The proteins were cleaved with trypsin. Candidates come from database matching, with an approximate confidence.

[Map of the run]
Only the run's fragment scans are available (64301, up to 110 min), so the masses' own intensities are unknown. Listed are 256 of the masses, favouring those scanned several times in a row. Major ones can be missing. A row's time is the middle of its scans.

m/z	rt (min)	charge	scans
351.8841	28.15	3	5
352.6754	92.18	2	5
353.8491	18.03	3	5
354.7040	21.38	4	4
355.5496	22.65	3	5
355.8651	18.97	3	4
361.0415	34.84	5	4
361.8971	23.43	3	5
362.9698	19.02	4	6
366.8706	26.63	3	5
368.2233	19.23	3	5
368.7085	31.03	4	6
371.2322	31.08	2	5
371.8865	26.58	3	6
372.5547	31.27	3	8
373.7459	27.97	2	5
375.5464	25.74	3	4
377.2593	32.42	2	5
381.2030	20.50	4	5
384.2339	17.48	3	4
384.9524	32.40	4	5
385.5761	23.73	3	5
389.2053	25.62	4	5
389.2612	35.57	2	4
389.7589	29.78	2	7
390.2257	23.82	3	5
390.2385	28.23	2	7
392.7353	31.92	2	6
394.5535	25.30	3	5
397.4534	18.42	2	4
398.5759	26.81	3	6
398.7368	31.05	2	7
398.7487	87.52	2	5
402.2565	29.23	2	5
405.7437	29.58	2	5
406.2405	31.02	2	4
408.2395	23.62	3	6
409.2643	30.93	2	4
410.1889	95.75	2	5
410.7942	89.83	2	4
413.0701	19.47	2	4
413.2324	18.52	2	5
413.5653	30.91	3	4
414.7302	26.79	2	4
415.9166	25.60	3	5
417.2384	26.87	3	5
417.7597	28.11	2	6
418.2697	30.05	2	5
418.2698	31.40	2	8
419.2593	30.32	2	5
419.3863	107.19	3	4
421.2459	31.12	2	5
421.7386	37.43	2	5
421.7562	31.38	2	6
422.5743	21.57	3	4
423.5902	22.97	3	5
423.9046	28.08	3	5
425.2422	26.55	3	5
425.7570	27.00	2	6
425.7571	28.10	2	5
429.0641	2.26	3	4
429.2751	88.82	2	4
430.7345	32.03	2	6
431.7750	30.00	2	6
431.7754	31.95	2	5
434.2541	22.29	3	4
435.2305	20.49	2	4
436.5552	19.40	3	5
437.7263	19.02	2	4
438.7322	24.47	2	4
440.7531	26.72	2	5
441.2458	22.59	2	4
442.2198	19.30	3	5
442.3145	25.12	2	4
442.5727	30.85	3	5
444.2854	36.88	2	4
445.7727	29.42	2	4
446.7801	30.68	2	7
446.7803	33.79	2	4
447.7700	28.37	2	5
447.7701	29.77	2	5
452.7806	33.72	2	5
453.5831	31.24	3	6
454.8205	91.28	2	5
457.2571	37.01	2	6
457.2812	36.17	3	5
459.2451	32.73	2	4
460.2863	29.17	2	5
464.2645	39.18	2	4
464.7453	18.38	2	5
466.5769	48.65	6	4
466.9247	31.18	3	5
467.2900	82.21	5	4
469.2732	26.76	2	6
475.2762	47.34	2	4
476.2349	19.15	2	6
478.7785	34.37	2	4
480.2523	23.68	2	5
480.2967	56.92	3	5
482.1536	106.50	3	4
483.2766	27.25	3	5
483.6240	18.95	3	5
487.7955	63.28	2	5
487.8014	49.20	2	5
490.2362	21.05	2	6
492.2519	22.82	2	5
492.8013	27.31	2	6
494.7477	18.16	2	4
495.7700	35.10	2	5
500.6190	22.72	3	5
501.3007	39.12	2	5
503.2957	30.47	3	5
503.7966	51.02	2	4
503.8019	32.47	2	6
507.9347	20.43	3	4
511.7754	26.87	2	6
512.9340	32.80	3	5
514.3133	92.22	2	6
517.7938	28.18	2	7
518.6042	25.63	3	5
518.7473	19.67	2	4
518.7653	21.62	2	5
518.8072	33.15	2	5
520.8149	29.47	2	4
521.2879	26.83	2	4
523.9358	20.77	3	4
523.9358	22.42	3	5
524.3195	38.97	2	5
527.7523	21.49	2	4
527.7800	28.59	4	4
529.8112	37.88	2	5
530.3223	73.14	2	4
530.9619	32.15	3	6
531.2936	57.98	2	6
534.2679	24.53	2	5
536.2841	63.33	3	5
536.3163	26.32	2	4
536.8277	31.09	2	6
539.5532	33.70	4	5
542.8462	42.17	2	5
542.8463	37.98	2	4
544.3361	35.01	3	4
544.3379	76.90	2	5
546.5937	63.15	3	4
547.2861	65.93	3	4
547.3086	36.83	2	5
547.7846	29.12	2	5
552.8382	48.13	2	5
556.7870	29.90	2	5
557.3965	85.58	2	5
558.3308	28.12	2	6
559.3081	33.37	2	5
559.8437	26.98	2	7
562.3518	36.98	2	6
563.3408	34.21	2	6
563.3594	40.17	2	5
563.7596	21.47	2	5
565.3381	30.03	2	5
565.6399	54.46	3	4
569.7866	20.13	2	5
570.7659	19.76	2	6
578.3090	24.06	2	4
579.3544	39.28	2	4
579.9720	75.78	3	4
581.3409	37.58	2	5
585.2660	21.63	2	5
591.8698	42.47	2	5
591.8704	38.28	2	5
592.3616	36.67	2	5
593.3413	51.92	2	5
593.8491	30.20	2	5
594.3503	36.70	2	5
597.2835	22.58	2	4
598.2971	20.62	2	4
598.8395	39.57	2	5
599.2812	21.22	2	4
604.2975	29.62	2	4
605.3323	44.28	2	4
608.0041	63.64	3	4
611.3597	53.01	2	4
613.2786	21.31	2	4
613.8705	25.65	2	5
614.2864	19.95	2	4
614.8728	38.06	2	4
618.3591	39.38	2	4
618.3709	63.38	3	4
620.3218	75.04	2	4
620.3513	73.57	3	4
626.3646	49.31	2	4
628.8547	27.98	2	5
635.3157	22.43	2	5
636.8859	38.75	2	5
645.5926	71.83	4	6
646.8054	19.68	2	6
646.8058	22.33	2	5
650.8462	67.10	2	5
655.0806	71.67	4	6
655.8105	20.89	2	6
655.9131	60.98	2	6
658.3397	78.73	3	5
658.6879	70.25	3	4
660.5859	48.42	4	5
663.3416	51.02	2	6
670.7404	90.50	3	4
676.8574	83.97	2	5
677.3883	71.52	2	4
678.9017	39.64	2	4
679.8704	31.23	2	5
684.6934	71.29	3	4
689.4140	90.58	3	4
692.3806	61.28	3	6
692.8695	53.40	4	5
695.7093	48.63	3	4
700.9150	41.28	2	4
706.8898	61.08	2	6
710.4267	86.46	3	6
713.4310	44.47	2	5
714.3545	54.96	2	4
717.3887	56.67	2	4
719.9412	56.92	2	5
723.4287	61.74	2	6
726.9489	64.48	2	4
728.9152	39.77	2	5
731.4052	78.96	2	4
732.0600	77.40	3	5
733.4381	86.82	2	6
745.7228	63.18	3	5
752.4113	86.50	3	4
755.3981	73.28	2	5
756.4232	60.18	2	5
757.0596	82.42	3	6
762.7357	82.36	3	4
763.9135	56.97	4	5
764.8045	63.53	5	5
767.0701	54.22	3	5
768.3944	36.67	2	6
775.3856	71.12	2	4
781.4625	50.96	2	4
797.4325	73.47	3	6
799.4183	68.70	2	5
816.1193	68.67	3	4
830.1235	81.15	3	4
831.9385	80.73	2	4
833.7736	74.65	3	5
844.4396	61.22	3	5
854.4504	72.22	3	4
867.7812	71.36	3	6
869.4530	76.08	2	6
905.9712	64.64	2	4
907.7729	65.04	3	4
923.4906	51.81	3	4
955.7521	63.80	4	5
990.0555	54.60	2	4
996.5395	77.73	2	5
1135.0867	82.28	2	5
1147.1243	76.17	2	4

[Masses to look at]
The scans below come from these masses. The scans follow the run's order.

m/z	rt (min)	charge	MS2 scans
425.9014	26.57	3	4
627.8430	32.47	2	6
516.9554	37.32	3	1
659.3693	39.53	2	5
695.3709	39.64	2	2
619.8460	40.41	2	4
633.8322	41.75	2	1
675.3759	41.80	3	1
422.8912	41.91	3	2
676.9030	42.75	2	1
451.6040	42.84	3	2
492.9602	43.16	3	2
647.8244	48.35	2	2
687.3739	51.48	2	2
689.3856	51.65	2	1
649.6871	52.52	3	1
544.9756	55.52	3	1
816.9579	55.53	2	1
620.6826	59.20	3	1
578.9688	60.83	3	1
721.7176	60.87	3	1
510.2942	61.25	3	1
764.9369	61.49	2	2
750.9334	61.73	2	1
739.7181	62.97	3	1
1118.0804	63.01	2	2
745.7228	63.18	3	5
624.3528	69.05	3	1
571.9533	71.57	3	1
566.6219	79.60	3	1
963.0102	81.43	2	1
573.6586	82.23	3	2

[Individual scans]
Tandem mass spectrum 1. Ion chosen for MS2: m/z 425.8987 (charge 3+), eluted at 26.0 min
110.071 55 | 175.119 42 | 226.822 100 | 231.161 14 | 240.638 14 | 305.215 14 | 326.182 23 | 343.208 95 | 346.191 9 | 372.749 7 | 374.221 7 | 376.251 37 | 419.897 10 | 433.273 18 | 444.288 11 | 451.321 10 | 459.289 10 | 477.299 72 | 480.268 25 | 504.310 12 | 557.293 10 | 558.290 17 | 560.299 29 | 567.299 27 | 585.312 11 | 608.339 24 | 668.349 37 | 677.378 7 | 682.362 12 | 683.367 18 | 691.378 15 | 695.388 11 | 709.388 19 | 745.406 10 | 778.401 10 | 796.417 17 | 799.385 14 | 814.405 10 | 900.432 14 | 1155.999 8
Annotated peaks: y1 175.12, y3 343.21, y4 480.27, y4++ 240.64, y5 567.30, y6 668.35, y7 799.39, y8 900.43, b1 376.25, b2 477.30, b3 608.34, b4 709.39, b5 796.42, y3-NH3 326.18, b2-H2O 459.29, b4-H2O 691.38, b5-H2O 778.40, parent-H2O+++ 419.90, imm. H 110.07, whole tag 305.22
Interpretation: [+304.2071]-ATMTSHPAR
Chance of being right: 99%

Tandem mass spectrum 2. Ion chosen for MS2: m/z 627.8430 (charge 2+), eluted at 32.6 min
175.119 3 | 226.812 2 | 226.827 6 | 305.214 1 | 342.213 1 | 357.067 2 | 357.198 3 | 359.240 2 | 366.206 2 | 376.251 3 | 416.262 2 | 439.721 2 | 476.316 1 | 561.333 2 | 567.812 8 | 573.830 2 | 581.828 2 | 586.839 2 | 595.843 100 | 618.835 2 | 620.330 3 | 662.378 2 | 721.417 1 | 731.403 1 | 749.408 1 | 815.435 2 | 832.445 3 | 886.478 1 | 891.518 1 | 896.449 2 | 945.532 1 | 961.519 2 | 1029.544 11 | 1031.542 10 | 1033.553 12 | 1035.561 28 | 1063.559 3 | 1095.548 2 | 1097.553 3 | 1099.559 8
Annotated peaks: y1 175.12, y3 359.24, b1 376.25, b3 561.33, b4 662.38, b5 749.41, b6 896.45, y3-NH3 342.21, y8-CH4SO 815.44, b5-H2O 731.40, b6-CH4SO 832.45, b7-CH4SO 945.53, a5 721.42, parent-CH4SO++ 595.84, parent-H2O++ 618.84, whole tag 305.21
Interpretation: [+304.2071]-AGQTSM[+15.9949]IAR
Chance of being right: 90%

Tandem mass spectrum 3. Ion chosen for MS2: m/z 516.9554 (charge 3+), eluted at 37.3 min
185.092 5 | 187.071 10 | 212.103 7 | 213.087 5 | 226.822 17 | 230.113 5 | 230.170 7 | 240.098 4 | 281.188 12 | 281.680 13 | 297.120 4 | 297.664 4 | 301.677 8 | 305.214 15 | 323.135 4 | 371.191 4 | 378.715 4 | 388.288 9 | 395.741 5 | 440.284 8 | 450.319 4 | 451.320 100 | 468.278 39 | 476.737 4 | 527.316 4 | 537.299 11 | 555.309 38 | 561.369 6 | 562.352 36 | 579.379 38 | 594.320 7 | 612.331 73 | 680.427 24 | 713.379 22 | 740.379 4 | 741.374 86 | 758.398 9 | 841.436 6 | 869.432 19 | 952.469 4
Annotated peaks: y1 451.32, y2 579.38, y3 680.43, b1 468.28, b2 555.31, b3 612.33, b4 741.37, b5 869.43, y2-H2O 561.37, y2-NH3 562.35, y2-NH3++ 281.68, y4-H2O++ 395.74, b2-H2O 537.30, b3-H2O 594.32, b6-H2O 952.47, a1 440.28, a2 527.32, a4 713.38, a5 841.44, int(GE) 187.07, int(QT-H2O) 212.10, int(QT) 230.11, whole tag 305.21
Interpretation: [+304.2071]-YSGEQTQK[+304.2071]
Chance of being right: 99%

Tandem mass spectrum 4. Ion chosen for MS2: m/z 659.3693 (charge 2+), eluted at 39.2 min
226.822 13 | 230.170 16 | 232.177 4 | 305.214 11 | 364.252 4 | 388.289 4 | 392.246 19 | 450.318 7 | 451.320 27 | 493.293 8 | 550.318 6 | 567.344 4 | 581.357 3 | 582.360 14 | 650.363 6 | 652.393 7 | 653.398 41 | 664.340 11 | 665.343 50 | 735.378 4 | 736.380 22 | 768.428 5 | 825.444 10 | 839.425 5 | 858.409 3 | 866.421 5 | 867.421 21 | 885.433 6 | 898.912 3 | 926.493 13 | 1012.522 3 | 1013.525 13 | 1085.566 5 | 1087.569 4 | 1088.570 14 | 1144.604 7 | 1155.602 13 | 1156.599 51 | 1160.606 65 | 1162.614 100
Annotated peaks: y1 451.32, y2 582.36, y3 653.40, y4 768.43, y5 825.44, y6 926.49, b1 392.25, b2 493.29, b3 550.32, b4 665.34, b5 736.38, b6 867.42, a1 364.25, a6 839.43, parent-H2O++ 650.36, whole tag 305.21
Interpretation: [+304.2071]-STGDAMK[+304.2071]
Chance of being right: 99%

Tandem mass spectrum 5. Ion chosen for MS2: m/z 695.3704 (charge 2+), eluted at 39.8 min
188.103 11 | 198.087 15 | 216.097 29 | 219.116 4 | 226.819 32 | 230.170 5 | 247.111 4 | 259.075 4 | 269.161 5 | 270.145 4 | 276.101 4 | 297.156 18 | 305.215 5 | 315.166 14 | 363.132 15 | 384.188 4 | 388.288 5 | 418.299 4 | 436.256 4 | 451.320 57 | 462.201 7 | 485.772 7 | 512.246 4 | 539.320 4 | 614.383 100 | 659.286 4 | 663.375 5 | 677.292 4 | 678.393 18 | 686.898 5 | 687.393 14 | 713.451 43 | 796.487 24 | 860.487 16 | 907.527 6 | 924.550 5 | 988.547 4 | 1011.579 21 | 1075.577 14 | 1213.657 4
Annotated peaks: y1 451.32, y2 614.38, y3 713.45, y4 860.49, y5 988.55, y6 1075.58, b2 216.10, b3 315.17, b6 677.29, y4-CH4SO 796.49, y5-CH4SO 924.55, y6-CH4SO 1011.58, b2-H2O 198.09, b3-H2O 297.16, b4-H2O 384.19, b5-H2O 512.25, b6-H2O 659.29, a2 188.10, parent-CH4SO++ 663.38, int(M[+15.9949]V-CO) 219.12, int(M[+15.9949]V) 247.11, int(QM[+15.9949]) 276.10, int(SQM[+15.9949]) 363.13, int(VSQM[+15.9949]) 462.20, whole tag 305.22
Interpretation: NTVSQM[+15.9949]VYK[+304.2071]
Chance of being right: 99%

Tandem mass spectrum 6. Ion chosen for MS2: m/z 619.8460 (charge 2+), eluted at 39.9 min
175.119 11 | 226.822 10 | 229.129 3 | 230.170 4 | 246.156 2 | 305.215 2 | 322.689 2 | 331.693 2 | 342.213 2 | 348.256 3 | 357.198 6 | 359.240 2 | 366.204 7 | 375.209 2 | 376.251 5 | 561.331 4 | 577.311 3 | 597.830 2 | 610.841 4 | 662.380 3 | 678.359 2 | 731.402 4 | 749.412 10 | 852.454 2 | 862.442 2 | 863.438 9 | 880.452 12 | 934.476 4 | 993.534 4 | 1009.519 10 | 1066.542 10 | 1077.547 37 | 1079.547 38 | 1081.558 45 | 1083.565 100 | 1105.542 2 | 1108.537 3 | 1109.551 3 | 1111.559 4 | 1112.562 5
Relative to scan 2, the neutral mass is about 15.99 Da lighter. The peaks in common include that scan's b1, b3, b4, b5, y1 and y3. Shifted by that mass: that scan's b6 to 880.45.
Annotated peaks: y1 175.12, y2 246.16, y3 359.24, y5 577.31, y6 678.36, y8 863.44, b1 376.25, b3 561.33, b4 662.38, b5 749.41, b6 880.45, b7 993.53, y2-NH3 229.13, y3-NH3 342.21, b5-H2O 731.40, b6-H2O 862.44, a1 348.26, a6 852.45, parent-H2O++ 610.84, whole tag 305.22
Interpretation: [+304.2071]-AGQTSMIAR
Chance of being right: 99%

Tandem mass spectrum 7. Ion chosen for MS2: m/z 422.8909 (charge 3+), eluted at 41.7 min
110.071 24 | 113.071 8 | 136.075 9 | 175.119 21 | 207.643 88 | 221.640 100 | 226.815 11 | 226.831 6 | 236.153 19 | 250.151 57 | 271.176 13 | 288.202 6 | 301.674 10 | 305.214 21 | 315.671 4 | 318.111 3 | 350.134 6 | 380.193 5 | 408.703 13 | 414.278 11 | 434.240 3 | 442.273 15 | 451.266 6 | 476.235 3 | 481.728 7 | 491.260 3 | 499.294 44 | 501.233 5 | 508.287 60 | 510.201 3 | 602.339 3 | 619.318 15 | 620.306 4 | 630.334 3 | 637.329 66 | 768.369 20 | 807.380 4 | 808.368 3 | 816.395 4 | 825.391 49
Annotated peaks: y1 175.12, y2 288.20, y3 451.27, y4 508.29, y5 637.33, y6 768.37, y7 825.39, b1 442.27, b1++ 221.64, b2 499.29, b2++ 250.15, b3 630.33, b3++ 315.67, b4++ 380.19, b5 816.40, b5++ 408.70, y2-NH3 271.18, y3-NH3 434.24, y4-NH3 491.26, y5-H2O 619.32, y5-NH3 620.31, y7-H2O 807.38, y7-NH3 808.37, a1 414.28, a3 602.34, int(GME) 318.11, int(EGY) 350.13, imm. H 110.07, imm. Y 136.08, whole tag 305.21
Interpretation: [+304.2071]-HGMEGYIR
Chance of being right: 99%

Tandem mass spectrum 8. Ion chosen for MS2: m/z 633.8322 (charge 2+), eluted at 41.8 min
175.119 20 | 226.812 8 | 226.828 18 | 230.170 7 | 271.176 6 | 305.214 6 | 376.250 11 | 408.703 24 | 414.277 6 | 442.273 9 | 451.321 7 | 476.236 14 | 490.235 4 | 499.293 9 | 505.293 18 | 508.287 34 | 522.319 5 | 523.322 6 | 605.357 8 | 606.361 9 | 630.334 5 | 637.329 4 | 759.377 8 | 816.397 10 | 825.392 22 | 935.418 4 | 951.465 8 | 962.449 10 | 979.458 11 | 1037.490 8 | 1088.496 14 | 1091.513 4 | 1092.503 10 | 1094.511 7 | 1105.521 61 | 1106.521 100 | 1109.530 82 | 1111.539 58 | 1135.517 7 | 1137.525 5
Same neutral mass as scan 7, in a different charge state and at about the same time. Recurring here: that scan's b2, b3, b5, b5++, y1, y4, y5 and y7.
Annotated peaks: y1 175.12, y4 508.29, y5 637.33, y7 825.39, b1 442.27, b2 499.29, b3 630.33, b4 759.38, b5 816.40, b5++ 408.70, b6 979.46, b6++ 490.24, y2-NH3 271.18, a1 414.28, a6 951.47, whole tag 305.21
Interpretation: [+304.2071]-HGMEGYIR
Chance of being right: 99%

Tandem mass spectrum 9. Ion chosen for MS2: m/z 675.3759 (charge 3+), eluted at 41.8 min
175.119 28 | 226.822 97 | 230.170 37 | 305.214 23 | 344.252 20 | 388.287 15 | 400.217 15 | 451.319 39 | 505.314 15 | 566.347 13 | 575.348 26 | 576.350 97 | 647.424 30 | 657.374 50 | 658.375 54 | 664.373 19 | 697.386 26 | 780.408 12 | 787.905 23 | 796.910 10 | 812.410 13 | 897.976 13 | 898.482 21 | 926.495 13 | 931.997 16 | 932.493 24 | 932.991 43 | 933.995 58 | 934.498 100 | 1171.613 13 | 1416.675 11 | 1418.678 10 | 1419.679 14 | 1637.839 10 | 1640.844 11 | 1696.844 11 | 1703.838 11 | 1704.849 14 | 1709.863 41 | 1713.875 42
Annotated peaks: y1 451.32, y2 566.35, y3 697.39, y4 812.41, b5 780.41, b7++ 664.37, whole tag 305.21
Interpretation: [+304.2071]-GTTSEK[+304.2071]DMDK[+304.2071]
Chance of being right: 90%

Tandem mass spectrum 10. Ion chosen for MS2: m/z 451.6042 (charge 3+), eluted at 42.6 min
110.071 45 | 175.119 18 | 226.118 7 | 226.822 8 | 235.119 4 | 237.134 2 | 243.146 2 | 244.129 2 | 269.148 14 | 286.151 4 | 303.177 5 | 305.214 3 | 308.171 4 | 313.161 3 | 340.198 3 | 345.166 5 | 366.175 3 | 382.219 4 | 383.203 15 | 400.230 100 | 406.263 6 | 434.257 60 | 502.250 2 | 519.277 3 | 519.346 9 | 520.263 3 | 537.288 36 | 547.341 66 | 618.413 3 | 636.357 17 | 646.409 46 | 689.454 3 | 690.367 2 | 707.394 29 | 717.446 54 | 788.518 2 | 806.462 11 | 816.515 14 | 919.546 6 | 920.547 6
Annotated peaks: y1 175.12, y2 303.18, y3 400.23, y4 537.29, y4++ 269.15, y5 636.36, y6 707.39, y7 806.46, y8 919.55, b1 434.26, b2 547.34, b3 646.41, b4 717.45, b5 816.52, y2-NH3 286.15, y3-H2O 382.22, y3-NH3 383.20, y4-H2O 519.28, y4-NH3 520.26, y6-NH3 690.37, a1 406.26, a2 519.35, a3 618.41, a4 689.45, a5 788.52, int(PQ) 226.12, int(HP) 235.12, int(VH) 237.13, int(AVH) 308.17, imm. H 110.07, whole tag 305.21, y8 iso1 920.55
Interpretation: [+304.2071]-EIVAVHPQR
Chance of being right: 99%

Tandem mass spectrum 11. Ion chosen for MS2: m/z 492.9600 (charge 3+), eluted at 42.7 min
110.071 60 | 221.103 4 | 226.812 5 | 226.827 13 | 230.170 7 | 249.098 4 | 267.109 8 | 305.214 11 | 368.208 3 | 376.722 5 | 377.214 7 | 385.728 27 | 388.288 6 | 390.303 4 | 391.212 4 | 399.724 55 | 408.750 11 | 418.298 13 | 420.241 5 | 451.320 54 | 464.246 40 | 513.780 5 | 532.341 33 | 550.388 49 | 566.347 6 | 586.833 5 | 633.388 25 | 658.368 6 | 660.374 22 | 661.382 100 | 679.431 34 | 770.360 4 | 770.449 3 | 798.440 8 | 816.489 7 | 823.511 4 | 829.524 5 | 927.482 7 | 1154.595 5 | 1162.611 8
Annotated peaks: y1 451.32, y2 550.39, y3 679.43, y4 816.49, y4++ 408.75, b1 418.30, b2 532.34, b3 661.38, b4 798.44, b4++ 399.72, b5 927.48, b5++ 464.25, b6++ 513.78, b4-NH3++ 391.21, a1 390.30, a3 633.39, a4 770.45, int(EH-H2O) 249.10, int(EH) 267.11, imm. H 110.07, whole tag 305.21
Interpretation: [+304.2071]-LNEHEVK[+304.2071]
Chance of being right: 99%

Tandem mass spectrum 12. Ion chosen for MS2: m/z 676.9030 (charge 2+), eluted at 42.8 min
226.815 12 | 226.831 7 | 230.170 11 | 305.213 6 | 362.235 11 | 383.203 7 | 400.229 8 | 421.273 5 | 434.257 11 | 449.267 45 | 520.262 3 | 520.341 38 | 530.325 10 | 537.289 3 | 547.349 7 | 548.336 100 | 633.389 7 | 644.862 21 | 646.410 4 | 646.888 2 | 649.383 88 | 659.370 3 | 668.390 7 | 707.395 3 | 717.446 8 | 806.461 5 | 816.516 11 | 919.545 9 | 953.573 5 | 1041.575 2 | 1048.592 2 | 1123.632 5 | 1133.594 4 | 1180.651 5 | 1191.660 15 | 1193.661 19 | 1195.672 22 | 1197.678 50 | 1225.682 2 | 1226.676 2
The same neutral mass as scan 10, at another charge and at about the same time. Shared peaks include that scan's b3, b4, b5, y3, y4, y6, y7 and y8.
Annotated peaks: y3 400.23, y4 537.29, y6 707.40, y7 806.46, y8 919.55, b1 434.26, b3 646.41, b4 717.45, b5 816.52, b6 953.57, y3-NH3 383.20, y4-NH3 520.26, parent-NH3++ 668.39, whole tag 305.21
Interpretation: [+304.2071]-EIVAVHPQR
Chance of being right: 99%

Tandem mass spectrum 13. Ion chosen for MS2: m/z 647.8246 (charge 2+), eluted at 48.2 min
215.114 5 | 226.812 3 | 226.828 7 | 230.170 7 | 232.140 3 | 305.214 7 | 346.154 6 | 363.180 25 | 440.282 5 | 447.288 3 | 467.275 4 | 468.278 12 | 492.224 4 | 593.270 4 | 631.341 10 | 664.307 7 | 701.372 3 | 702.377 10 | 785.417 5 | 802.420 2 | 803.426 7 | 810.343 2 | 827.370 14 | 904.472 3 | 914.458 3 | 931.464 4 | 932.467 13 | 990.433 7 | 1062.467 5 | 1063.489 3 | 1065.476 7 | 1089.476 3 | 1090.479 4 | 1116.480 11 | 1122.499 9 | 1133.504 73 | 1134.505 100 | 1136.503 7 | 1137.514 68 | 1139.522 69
Annotated peaks: y2 232.14, y3 363.18, y4 492.22, y5 593.27, y6 664.31, y7 827.37, b1 468.28, b2 631.34, b3 702.38, b4 803.43, b5 932.47, y2-NH3 215.11, y3-NH3 346.15, y7-NH3 810.34, b4-H2O 785.42, b5-H2O 914.46, a1 440.28, a5 904.47, whole tag 305.21
Interpretation: [+304.2071]-YYATEMGR
Chance of being right: 99%

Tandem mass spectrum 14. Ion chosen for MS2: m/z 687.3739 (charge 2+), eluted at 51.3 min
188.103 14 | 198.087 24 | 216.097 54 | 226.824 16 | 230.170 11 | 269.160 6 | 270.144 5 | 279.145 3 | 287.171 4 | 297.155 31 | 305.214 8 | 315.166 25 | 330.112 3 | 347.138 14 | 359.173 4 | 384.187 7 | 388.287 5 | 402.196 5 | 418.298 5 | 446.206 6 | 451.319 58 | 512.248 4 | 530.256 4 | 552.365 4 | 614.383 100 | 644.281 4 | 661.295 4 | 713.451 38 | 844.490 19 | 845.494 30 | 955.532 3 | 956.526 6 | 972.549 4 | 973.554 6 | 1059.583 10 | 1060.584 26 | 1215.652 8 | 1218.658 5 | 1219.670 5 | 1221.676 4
Against scan 5, the neutral mass is about 15.99 Da lighter. Shared peaks include scan 5's b2, b3, y1, y2 and y3. Shifted by that mass: scan 5's b6 to 661.30, y4 to 844.49, y5 to 972.55, y6 to 1059.58.
Annotated peaks: y1 451.32, y2 614.38, y3 713.45, y4 844.49, y5 972.55, y6 1059.58, b2 216.10, b3 315.17, b4 402.20, b5 530.26, b6 661.30, b2-H2O 198.09, b3-H2O 297.16, b4-H2O 384.19, b5-H2O 512.25, a2 188.10, a3 287.17, int(SQM) 347.14, int(QMV) 359.17, int(VSQM) 446.21, whole tag 305.21
Interpretation: NTVSQMVYK[+304.2071]
Chance of being right: 99%

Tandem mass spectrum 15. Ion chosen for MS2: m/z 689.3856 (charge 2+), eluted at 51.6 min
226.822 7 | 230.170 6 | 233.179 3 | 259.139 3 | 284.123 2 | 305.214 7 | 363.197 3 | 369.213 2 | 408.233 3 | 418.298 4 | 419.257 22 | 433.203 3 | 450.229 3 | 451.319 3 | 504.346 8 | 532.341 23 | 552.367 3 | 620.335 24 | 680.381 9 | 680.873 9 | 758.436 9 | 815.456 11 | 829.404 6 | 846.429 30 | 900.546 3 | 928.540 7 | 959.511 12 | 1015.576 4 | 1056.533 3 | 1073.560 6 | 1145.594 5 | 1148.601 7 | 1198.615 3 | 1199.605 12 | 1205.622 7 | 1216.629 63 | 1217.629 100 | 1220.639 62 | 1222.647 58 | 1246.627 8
Annotated peaks: y3 363.20, y4 450.23, y6 620.34, y8 846.43, y9 959.51, b1 419.26, b2 532.34, b4 758.44, b5 815.46, b6 928.54, b7 1015.58, y2-NH3 259.14, y4-NH3 433.20, y8-NH3 829.40, a2 504.35, a6 900.55, parent-H2O++ 680.38, parent-NH3++ 680.87, int(PEG) 284.12, whole tag 305.21
Interpretation: [+304.2071]-NLPEGLSSTR
Chance of being right: 99%

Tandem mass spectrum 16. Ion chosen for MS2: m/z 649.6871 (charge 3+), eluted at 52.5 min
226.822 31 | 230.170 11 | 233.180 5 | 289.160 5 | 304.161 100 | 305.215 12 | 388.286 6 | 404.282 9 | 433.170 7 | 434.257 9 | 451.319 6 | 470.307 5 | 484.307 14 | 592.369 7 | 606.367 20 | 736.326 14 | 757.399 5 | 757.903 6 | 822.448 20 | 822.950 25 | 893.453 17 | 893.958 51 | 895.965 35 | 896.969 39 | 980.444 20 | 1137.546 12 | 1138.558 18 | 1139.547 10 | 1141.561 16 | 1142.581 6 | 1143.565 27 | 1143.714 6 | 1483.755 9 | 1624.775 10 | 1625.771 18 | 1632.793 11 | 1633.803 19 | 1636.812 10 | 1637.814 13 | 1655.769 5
Annotated peaks: y2 304.16, y6 736.33, y8 980.44, y10++ 757.40, b1 434.26, b3++ 484.31, b5++ 606.37, b9++ 822.45, int(PYGD) 433.17, whole tag 305.22, y10++ iso1 757.90, b9++ iso1 822.95
Interpretation: [+304.2071]-ETK[+304.2071]PFPYGDER
Chance of being right: 90%

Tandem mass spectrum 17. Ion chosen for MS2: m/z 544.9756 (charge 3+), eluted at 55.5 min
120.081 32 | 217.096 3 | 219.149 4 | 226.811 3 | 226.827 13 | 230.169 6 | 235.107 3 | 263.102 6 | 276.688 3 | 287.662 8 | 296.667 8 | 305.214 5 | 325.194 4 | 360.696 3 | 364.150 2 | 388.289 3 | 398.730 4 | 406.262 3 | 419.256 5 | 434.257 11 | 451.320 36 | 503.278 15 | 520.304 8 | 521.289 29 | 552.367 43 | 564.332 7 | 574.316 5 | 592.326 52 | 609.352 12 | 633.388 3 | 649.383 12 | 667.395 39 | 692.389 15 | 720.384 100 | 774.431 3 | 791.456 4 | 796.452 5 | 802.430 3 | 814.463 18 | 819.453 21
Annotated peaks: y1 451.32, y2 552.37, y2++ 276.69, y3 667.40, y4 814.46, b1 434.26, b2 521.29, b3 592.33, b4 720.38, b5 819.45, y3-H2O 649.38, y3-H2O++ 325.19, y4-H2O 796.45, y4-H2O++ 398.73, b2-H2O 503.28, b3-H2O 574.32, b5-NH3 802.43, a1 406.26, a3 564.33, a4 692.39, a5 791.46, int(FD-CO) 235.11, int(FD) 263.10, int(FDT) 364.15, imm. F 120.08, whole tag 305.21
Interpretation: [+304.2071]-ESAQVFDTK[+304.2071]
Chance of being right: 99%

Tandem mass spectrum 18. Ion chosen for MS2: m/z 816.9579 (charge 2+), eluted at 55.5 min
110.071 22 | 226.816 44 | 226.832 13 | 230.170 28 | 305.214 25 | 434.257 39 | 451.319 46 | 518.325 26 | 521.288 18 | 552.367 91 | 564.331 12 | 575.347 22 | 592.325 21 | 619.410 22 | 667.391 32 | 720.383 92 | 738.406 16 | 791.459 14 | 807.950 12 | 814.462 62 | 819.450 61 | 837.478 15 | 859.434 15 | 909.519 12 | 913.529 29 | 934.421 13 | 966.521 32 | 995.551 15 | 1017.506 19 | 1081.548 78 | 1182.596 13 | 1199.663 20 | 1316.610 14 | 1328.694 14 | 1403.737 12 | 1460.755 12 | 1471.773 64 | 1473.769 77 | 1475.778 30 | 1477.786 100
Same neutral mass as scan 17, at another charge and at about the same time. The peaks in common include scan 17's b2, b3, b4, b5, y1, y2, y3 and y4.
Annotated peaks: y1 451.32, y2 552.37, y3 667.39, y4 814.46, y5 913.53, y8 1199.66, b1 434.26, b2 521.29, b3 592.33, b4 720.38, b5 819.45, b6 966.52, b7 1081.55, b8 1182.60, a3 564.33, a5 791.46, parent-H2O++ 807.95, whole tag 305.21
Interpretation: [+304.2071]-ESAQVFDTK[+304.2071]
Chance of being right: 99%

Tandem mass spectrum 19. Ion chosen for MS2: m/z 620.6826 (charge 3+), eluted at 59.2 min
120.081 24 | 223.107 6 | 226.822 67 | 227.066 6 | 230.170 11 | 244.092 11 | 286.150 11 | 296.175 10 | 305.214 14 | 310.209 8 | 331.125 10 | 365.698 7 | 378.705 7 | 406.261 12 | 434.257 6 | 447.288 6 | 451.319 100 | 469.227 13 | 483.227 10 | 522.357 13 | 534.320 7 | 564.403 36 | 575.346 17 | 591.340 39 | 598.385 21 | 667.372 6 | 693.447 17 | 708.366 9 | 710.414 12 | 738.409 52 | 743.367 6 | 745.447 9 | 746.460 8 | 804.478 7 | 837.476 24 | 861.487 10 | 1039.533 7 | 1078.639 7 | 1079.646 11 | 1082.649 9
Annotated peaks: y1 451.32, y2 564.40, y3 693.45, b1 406.26, b2 534.32, b3 591.34, b4 738.41, b5 837.48, b7 1039.53, y4-NH3 804.48, a4 710.41, int(DQ) 244.09, int(SDQ) 331.13, imm. F 120.08, whole tag 305.21
Interpretation: [+304.2071]-TQGFVSDQEIK[+304.2071]
Chance of being right: 99%

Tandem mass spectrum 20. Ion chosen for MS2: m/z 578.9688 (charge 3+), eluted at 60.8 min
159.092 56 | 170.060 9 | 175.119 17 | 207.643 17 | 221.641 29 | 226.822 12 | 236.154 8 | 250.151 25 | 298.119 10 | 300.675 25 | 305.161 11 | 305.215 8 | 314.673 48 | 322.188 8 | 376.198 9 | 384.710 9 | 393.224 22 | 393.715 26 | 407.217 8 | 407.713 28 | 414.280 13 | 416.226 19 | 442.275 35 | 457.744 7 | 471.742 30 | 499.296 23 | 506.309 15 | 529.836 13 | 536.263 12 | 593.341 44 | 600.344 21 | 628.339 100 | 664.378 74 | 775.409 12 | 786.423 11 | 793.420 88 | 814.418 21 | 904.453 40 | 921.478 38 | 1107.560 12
Annotated peaks: y1 175.12, y2 322.19, y3 393.22, y4 506.31, y5 593.34, y6 664.38, y7 793.42, y8 921.48, y9 1107.56, b1 442.28, b1++ 221.64, b2 499.30, b2++ 250.15, b3 628.34, b3++ 314.67, b4 814.42, b4++ 407.71, b5++ 471.74, b6++ 536.26, y2-NH3 305.16, y3-NH3 376.20, y7-H2O 775.41, y8-NH3 904.45, a1 414.28, a3 600.34, a4 786.42, imm. W 159.09, whole tag 305.22
Interpretation: [+304.2071]-HGEWQEASLAFR
Chance of being right: 99%

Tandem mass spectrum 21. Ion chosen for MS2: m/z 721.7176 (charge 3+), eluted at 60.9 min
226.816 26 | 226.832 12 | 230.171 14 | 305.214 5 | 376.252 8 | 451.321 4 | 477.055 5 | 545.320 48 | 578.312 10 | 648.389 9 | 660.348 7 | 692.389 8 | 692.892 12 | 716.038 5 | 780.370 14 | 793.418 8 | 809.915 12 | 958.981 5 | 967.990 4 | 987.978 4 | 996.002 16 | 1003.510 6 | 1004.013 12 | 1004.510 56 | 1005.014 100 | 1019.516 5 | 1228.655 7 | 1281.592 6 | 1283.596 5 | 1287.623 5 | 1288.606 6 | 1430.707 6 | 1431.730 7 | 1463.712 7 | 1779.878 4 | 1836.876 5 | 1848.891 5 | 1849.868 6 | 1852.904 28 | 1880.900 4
Annotated peaks: y4 545.32, y5 660.35, y8++ 692.39, y10++ 793.42, b1 376.25, b3 578.31, b5 780.37, b9++ 809.92, parent-NH3+++ 716.04, whole tag 305.21, y8++ iso1 692.89
Interpretation: [+304.2071]-ASDSDQYK[+304.2071]DWALR
Chance of being right: 90%

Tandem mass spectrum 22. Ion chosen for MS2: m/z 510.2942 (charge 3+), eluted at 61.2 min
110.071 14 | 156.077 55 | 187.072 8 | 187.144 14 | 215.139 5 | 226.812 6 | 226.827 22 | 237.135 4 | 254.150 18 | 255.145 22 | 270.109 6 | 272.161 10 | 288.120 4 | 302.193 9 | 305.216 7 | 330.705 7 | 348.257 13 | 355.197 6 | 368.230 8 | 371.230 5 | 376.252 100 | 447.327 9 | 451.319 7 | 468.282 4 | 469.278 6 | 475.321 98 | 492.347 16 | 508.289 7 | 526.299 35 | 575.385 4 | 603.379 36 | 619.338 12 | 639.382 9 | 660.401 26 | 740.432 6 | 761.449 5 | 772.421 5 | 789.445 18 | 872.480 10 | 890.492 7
Annotated peaks: y1 156.08, y2 255.15, y3 368.23, y4 469.28, y5 526.30, y6 639.38, y7 740.43, b1 376.25, b2 475.32, b3 603.38, b4 660.40, b5 789.45, b6 890.49, y2-H2O 237.14, y5-H2O 508.29, b5-NH3 772.42, b6-H2O 872.48, a1 348.26, a2 447.33, a3 575.39, a5 761.45, int(GE) 187.07, int(TI-CO) 187.14, int(TI) 215.14, int(TIG-H2O) 254.15, int(GET-H2O) 270.11, int(TIG) 272.16, int(GET) 288.12, int(GTLV) 371.23, imm. H 110.07, whole tag 305.22
Interpretation: [+304.2071]-AVQGETIGTLVH
Chance of being right: 99%

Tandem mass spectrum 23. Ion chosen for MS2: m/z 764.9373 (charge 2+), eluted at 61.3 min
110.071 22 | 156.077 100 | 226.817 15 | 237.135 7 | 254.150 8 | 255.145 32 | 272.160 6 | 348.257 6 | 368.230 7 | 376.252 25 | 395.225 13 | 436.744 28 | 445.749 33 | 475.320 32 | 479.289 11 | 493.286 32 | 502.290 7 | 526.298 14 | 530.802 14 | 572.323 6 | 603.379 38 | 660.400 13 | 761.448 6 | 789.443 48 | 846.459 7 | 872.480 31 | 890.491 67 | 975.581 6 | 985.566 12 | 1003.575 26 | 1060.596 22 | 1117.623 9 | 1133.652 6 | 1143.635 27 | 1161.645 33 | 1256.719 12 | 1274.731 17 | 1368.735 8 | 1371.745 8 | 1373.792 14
The same neutral mass as scan 22, at another charge and at about the same time. Recurring here: that scan's b3, b4, b5, b6, y1, y2, y3 and y5.
Annotated peaks: y1 156.08, y2 255.15, y3 368.23, y5 526.30, b1 376.25, b2 475.32, b3 603.38, b4 660.40, b5 789.44, b6 890.49, b7 1003.58, b8 1060.60, b9 1161.65, b10 1274.73, b11 1373.79, y2-H2O 237.14, b6-H2O 872.48, b7-H2O 985.57, b9-H2O 1143.64, b10-H2O 1256.72, a1 348.26, a5 761.45, a7 975.58, a9 1133.65, int(TIG-H2O) 254.15, int(TIG) 272.16, imm. H 110.07
Interpretation: [+304.2071]-AVQGETIGTLVH
Chance of being right: 99%

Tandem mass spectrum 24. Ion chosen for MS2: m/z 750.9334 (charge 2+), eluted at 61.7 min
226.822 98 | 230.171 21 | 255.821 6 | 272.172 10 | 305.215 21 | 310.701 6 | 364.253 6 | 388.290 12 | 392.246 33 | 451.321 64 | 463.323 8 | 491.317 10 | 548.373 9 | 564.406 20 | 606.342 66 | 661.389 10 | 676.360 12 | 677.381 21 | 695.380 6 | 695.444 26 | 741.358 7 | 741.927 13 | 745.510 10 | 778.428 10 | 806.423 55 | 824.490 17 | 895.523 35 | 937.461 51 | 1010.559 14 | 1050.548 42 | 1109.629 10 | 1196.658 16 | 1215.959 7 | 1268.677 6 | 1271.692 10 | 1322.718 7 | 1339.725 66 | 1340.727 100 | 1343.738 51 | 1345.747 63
Annotated peaks: y1 451.32, y2 564.41, y3 695.44, y4 824.49, y5 895.52, y6 1010.56, y7 1109.63, b1 392.25, b2 491.32, b3 606.34, b4 677.38, b5 806.42, b6 937.46, b7 1050.55, a1 364.25, a2 463.32, a5 778.43, parent-H2O++ 741.93, whole tag 305.22
Interpretation: [+304.2071]-SVDAEMLK[+304.2071]
Chance of being right: 99%

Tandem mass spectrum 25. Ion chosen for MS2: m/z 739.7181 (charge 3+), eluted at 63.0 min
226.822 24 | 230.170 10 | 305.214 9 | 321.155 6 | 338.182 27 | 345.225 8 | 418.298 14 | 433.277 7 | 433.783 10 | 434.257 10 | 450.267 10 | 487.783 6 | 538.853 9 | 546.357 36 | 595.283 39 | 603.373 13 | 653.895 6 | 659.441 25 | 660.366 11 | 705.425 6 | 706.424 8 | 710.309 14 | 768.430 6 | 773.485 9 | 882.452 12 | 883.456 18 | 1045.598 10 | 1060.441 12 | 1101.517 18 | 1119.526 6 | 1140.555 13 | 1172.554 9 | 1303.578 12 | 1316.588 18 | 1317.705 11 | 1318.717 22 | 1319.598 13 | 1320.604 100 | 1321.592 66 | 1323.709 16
Annotated peaks: y3 345.23, y6 660.37, y11 1101.52, y12 1172.55, b2 433.28, b3 546.36, b4 659.44, b5 773.49, b9 1045.60, whole tag 305.21
Interpretation: [+304.2071]-AGLINSGGAAGGETD[-18.0106]LSDAVR
Chance of being right: 15%
Also possible: [+304.2071]-AGLINSGGAAGGET[-18.0106]DLSDAVR, probability 10%; [+304.2071]-AGLINSGGAAGGE[-18.0106]TDLSDAVR, probability 10%; something else, probability 65%
Too few site-determining ions to place the modification firmly.

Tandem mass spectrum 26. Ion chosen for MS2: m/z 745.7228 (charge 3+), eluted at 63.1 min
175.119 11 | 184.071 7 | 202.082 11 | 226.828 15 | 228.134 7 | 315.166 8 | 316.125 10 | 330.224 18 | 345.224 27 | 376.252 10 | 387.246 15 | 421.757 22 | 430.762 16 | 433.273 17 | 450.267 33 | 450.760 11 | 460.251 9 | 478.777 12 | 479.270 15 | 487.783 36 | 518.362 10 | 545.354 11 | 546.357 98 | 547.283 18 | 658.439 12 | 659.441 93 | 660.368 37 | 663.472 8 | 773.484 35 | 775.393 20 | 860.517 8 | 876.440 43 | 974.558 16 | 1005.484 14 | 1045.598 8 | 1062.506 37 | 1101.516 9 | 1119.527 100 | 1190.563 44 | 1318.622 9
Annotated peaks: y1 175.12, y3 345.22, y4 460.25, y5 547.28, y6 660.37, y7 775.39, y8 876.44, y9 1005.48, y10 1062.51, y11 1119.53, y12 1190.56, y14 1318.62, b1 376.25, b2 433.27, b3 546.36, b4 659.44, b5 773.48, b6 860.52, b8 974.56, b9 1045.60, y11-H2O 1101.52, a3 518.36, int(NS-H2O) 184.07, int(NS) 202.08, int(IN) 228.13, int(INS) 315.17, int(NSGG) 316.13
Interpretation: [+304.2071]-AGLINSGGAAGGETDLSDAVR
Chance of being right: 99%

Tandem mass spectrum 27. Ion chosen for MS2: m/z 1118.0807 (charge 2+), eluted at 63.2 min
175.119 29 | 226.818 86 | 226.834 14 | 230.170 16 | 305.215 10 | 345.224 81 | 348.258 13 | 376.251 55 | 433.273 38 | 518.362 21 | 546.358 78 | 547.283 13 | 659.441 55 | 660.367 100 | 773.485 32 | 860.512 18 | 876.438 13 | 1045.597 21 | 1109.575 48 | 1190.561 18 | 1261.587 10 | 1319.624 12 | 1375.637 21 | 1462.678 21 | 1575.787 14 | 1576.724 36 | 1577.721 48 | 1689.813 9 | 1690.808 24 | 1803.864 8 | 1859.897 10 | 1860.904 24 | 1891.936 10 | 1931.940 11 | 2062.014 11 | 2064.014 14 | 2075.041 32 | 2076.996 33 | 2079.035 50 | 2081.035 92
The same neutral mass as scan 26, in a different charge state and at about the same time. Shared peaks include that scan's b6, b9, y1, y3, y5, y6, y8 and y12.
Annotated peaks: y1 175.12, y3 345.22, y5 547.28, y6 660.37, y8 876.44, y12 1190.56, y13 1261.59, y15 1375.64, y16 1462.68, y17 1576.72, y18 1689.81, y20 1859.90, b1 376.25, b2 433.27, b3 546.36, b4 659.44, b5 773.49, b6 860.51, b9 1045.60, b15 1575.79, a1 348.26, a3 518.36, parent-NH3++ 1109.58, whole tag 305.22, y17 iso1 1577.72
Interpretation: [+304.2071]-AGLINSGGAAGGETDLSDAVR
Chance of being right: 99%

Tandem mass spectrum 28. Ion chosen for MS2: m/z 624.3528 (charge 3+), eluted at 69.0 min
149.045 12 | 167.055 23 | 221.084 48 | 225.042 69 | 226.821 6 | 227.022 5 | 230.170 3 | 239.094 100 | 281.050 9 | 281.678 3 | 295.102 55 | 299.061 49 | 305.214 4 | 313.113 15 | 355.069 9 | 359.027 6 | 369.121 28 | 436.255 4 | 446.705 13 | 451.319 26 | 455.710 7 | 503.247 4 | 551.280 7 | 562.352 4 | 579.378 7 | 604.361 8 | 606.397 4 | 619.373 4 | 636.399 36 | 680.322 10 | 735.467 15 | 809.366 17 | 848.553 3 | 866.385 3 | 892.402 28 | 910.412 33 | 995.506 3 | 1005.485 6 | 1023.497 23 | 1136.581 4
Annotated peaks: y1 451.32, y2 579.38, y3 636.40, y4 735.47, y5 848.55, b1 436.26, b2 551.28, b3 680.32, b4 809.37, b5 910.41, b6 1023.50, b7 1136.58, y2-NH3 562.35, y2-NH3++ 281.68, y3-NH3 619.37, b5-H2O 892.40, b6-H2O 1005.49, a6 995.51, whole tag 305.21
Interpretation: [+304.2071]-MDEETLIVGQK[+304.2071]
Chance of being right: 99%

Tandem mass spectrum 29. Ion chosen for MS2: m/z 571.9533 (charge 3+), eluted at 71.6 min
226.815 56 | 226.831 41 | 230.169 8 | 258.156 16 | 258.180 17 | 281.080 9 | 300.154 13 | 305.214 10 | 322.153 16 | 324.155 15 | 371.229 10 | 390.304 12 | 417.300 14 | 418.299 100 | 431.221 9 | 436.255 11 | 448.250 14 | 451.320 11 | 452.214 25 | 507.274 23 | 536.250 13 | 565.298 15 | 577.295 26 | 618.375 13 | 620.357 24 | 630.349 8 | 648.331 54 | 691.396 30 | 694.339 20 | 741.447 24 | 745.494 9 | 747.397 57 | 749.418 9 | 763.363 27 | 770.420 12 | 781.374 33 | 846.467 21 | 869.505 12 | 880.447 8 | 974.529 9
Annotated peaks: y2 322.15, y4 536.25, b1 436.26, b2 565.30, b3 694.34, b4 781.37, b5 880.45, y2-CH4SO 258.16, y7-CH4SO 770.42, whole tag 305.21
Interpretation: [+304.2071]-MEQ[+0.9840]SVANLVDM[+15.9949]R
Chance of being right: 99%

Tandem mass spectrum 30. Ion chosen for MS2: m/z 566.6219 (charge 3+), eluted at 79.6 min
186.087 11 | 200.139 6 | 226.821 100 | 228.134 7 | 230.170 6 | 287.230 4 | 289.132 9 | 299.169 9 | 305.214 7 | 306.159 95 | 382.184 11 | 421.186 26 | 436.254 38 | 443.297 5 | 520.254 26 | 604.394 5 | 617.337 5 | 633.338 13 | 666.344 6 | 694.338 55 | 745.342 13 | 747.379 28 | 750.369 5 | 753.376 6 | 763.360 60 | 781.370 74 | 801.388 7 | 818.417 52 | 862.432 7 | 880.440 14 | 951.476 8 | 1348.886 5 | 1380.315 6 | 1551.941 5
Against scan 29, this peptide measures about 15.99 Da lighter. Shared peaks include scan 29's b1, b3, b4 and b5. Shifted by that mass: that scan's y2 to 306.16, y4 to 520.25.
Annotated peaks: y2 306.16, y3 421.19, y4 520.25, y5 633.34, y6 747.38, y7 818.42, b1 436.25, b3 694.34, b4 781.37, b5 880.44, b6 951.48, y2-NH3 289.13, y7-NH3 801.39, b4-H2O 763.36, b5-H2O 862.43, a3 666.34, a4 753.38, int(AN) 186.09, int(NL-CO) 200.14, int(NL) 228.13, int(ANL) 299.17, whole tag 305.21
Interpretation: [+304.2071]-MEQ[+0.9840]SVANLVDMR
Chance of being right: 98%

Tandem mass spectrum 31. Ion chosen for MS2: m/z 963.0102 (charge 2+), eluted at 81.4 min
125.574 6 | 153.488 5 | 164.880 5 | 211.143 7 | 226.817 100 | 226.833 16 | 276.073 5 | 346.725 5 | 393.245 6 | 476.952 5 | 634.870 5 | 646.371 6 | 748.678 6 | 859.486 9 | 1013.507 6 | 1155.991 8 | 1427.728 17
Annotated peaks: no assignments
Interpretation: unidentified

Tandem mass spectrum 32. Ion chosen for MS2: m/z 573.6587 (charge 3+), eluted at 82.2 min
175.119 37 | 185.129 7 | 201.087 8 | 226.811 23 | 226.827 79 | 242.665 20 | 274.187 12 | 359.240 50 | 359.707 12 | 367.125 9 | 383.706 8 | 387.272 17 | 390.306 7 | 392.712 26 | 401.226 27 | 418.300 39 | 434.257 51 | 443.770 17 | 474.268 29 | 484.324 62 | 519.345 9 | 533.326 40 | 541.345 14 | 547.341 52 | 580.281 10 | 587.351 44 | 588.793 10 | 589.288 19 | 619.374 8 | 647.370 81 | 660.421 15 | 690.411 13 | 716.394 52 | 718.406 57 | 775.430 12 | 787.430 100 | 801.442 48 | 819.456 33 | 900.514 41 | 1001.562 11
Annotated peaks: y1 175.12, y3 359.24, y4 474.27, y5 587.35, y6 716.39, y7 787.43, y8 900.51, y9 1001.56, b1 418.30, b2 533.33, b3 647.37, b4 718.41, b5 819.46, b5-H2O 801.44, a1 390.31, a3 619.37, a4 690.41, int(LA) 185.13, int(AE) 201.09
Interpretation: [+304.2071]-IDNATLAELDALR
Chance of being right: 99%

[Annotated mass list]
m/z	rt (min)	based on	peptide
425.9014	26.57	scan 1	[+304.2071]-ATMTSHPAR
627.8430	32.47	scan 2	[+304.2071]-AGQTSM[+15.9949]IAR
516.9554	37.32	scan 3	[+304.2071]-YSGEQTQK[+304.2071]
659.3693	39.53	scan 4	[+304.2071]-STGDAMK[+304.2071]
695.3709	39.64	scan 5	NTVSQM[+15.9949]VYK[+304.2071]
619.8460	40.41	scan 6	[+304.2071]-AGQTSMIAR
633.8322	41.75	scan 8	[+304.2071]-HGMEGYIR
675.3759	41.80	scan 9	[+304.2071]-GTTSEK[+304.2071]DMDK[+304.2071]
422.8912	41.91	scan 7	[+304.2071]-HGMEGYIR
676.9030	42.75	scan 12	[+304.2071]-EIVAVHPQR
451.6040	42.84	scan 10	[+304.2071]-EIVAVHPQR
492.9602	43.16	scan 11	[+304.2071]-LNEHEVK[+304.2071]
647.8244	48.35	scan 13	[+304.2071]-YYATEMGR
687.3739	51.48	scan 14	NTVSQMVYK[+304.2071]
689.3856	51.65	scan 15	[+304.2071]-NLPEGLSSTR
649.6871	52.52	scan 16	[+304.2071]-ETK[+304.2071]PFPYGDER
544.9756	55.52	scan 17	[+304.2071]-ESAQVFDTK[+304.2071]
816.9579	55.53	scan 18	[+304.2071]-ESAQVFDTK[+304.2071]
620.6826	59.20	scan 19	[+304.2071]-TQGFVSDQEIK[+304.2071]
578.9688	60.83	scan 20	[+304.2071]-HGEWQEASLAFR
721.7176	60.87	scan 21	[+304.2071]-ASDSDQYK[+304.2071]DWALR
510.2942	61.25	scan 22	[+304.2071]-AVQGETIGTLVH
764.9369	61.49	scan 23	[+304.2071]-AVQGETIGTLVH
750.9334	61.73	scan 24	[+304.2071]-SVDAEMLK[+304.2071]
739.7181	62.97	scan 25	[+304.2071]-AGLINSGGAAGGETD[-18.0106]LSDAVR (only a guess)
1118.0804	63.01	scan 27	[+304.2071]-AGLINSGGAAGGETDLSDAVR
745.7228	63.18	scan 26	[+304.2071]-AGLINSGGAAGGETDLSDAVR
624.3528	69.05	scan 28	[+304.2071]-MDEETLIVGQK[+304.2071]
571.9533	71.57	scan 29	[+304.2071]-MEQ[+0.9840]SVANLVDM[+15.9949]R
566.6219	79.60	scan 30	[+304.2071]-MEQ[+0.9840]SVANLVDMR
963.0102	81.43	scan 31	unknown
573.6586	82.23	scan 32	[+304.2071]-IDNATLAELDALR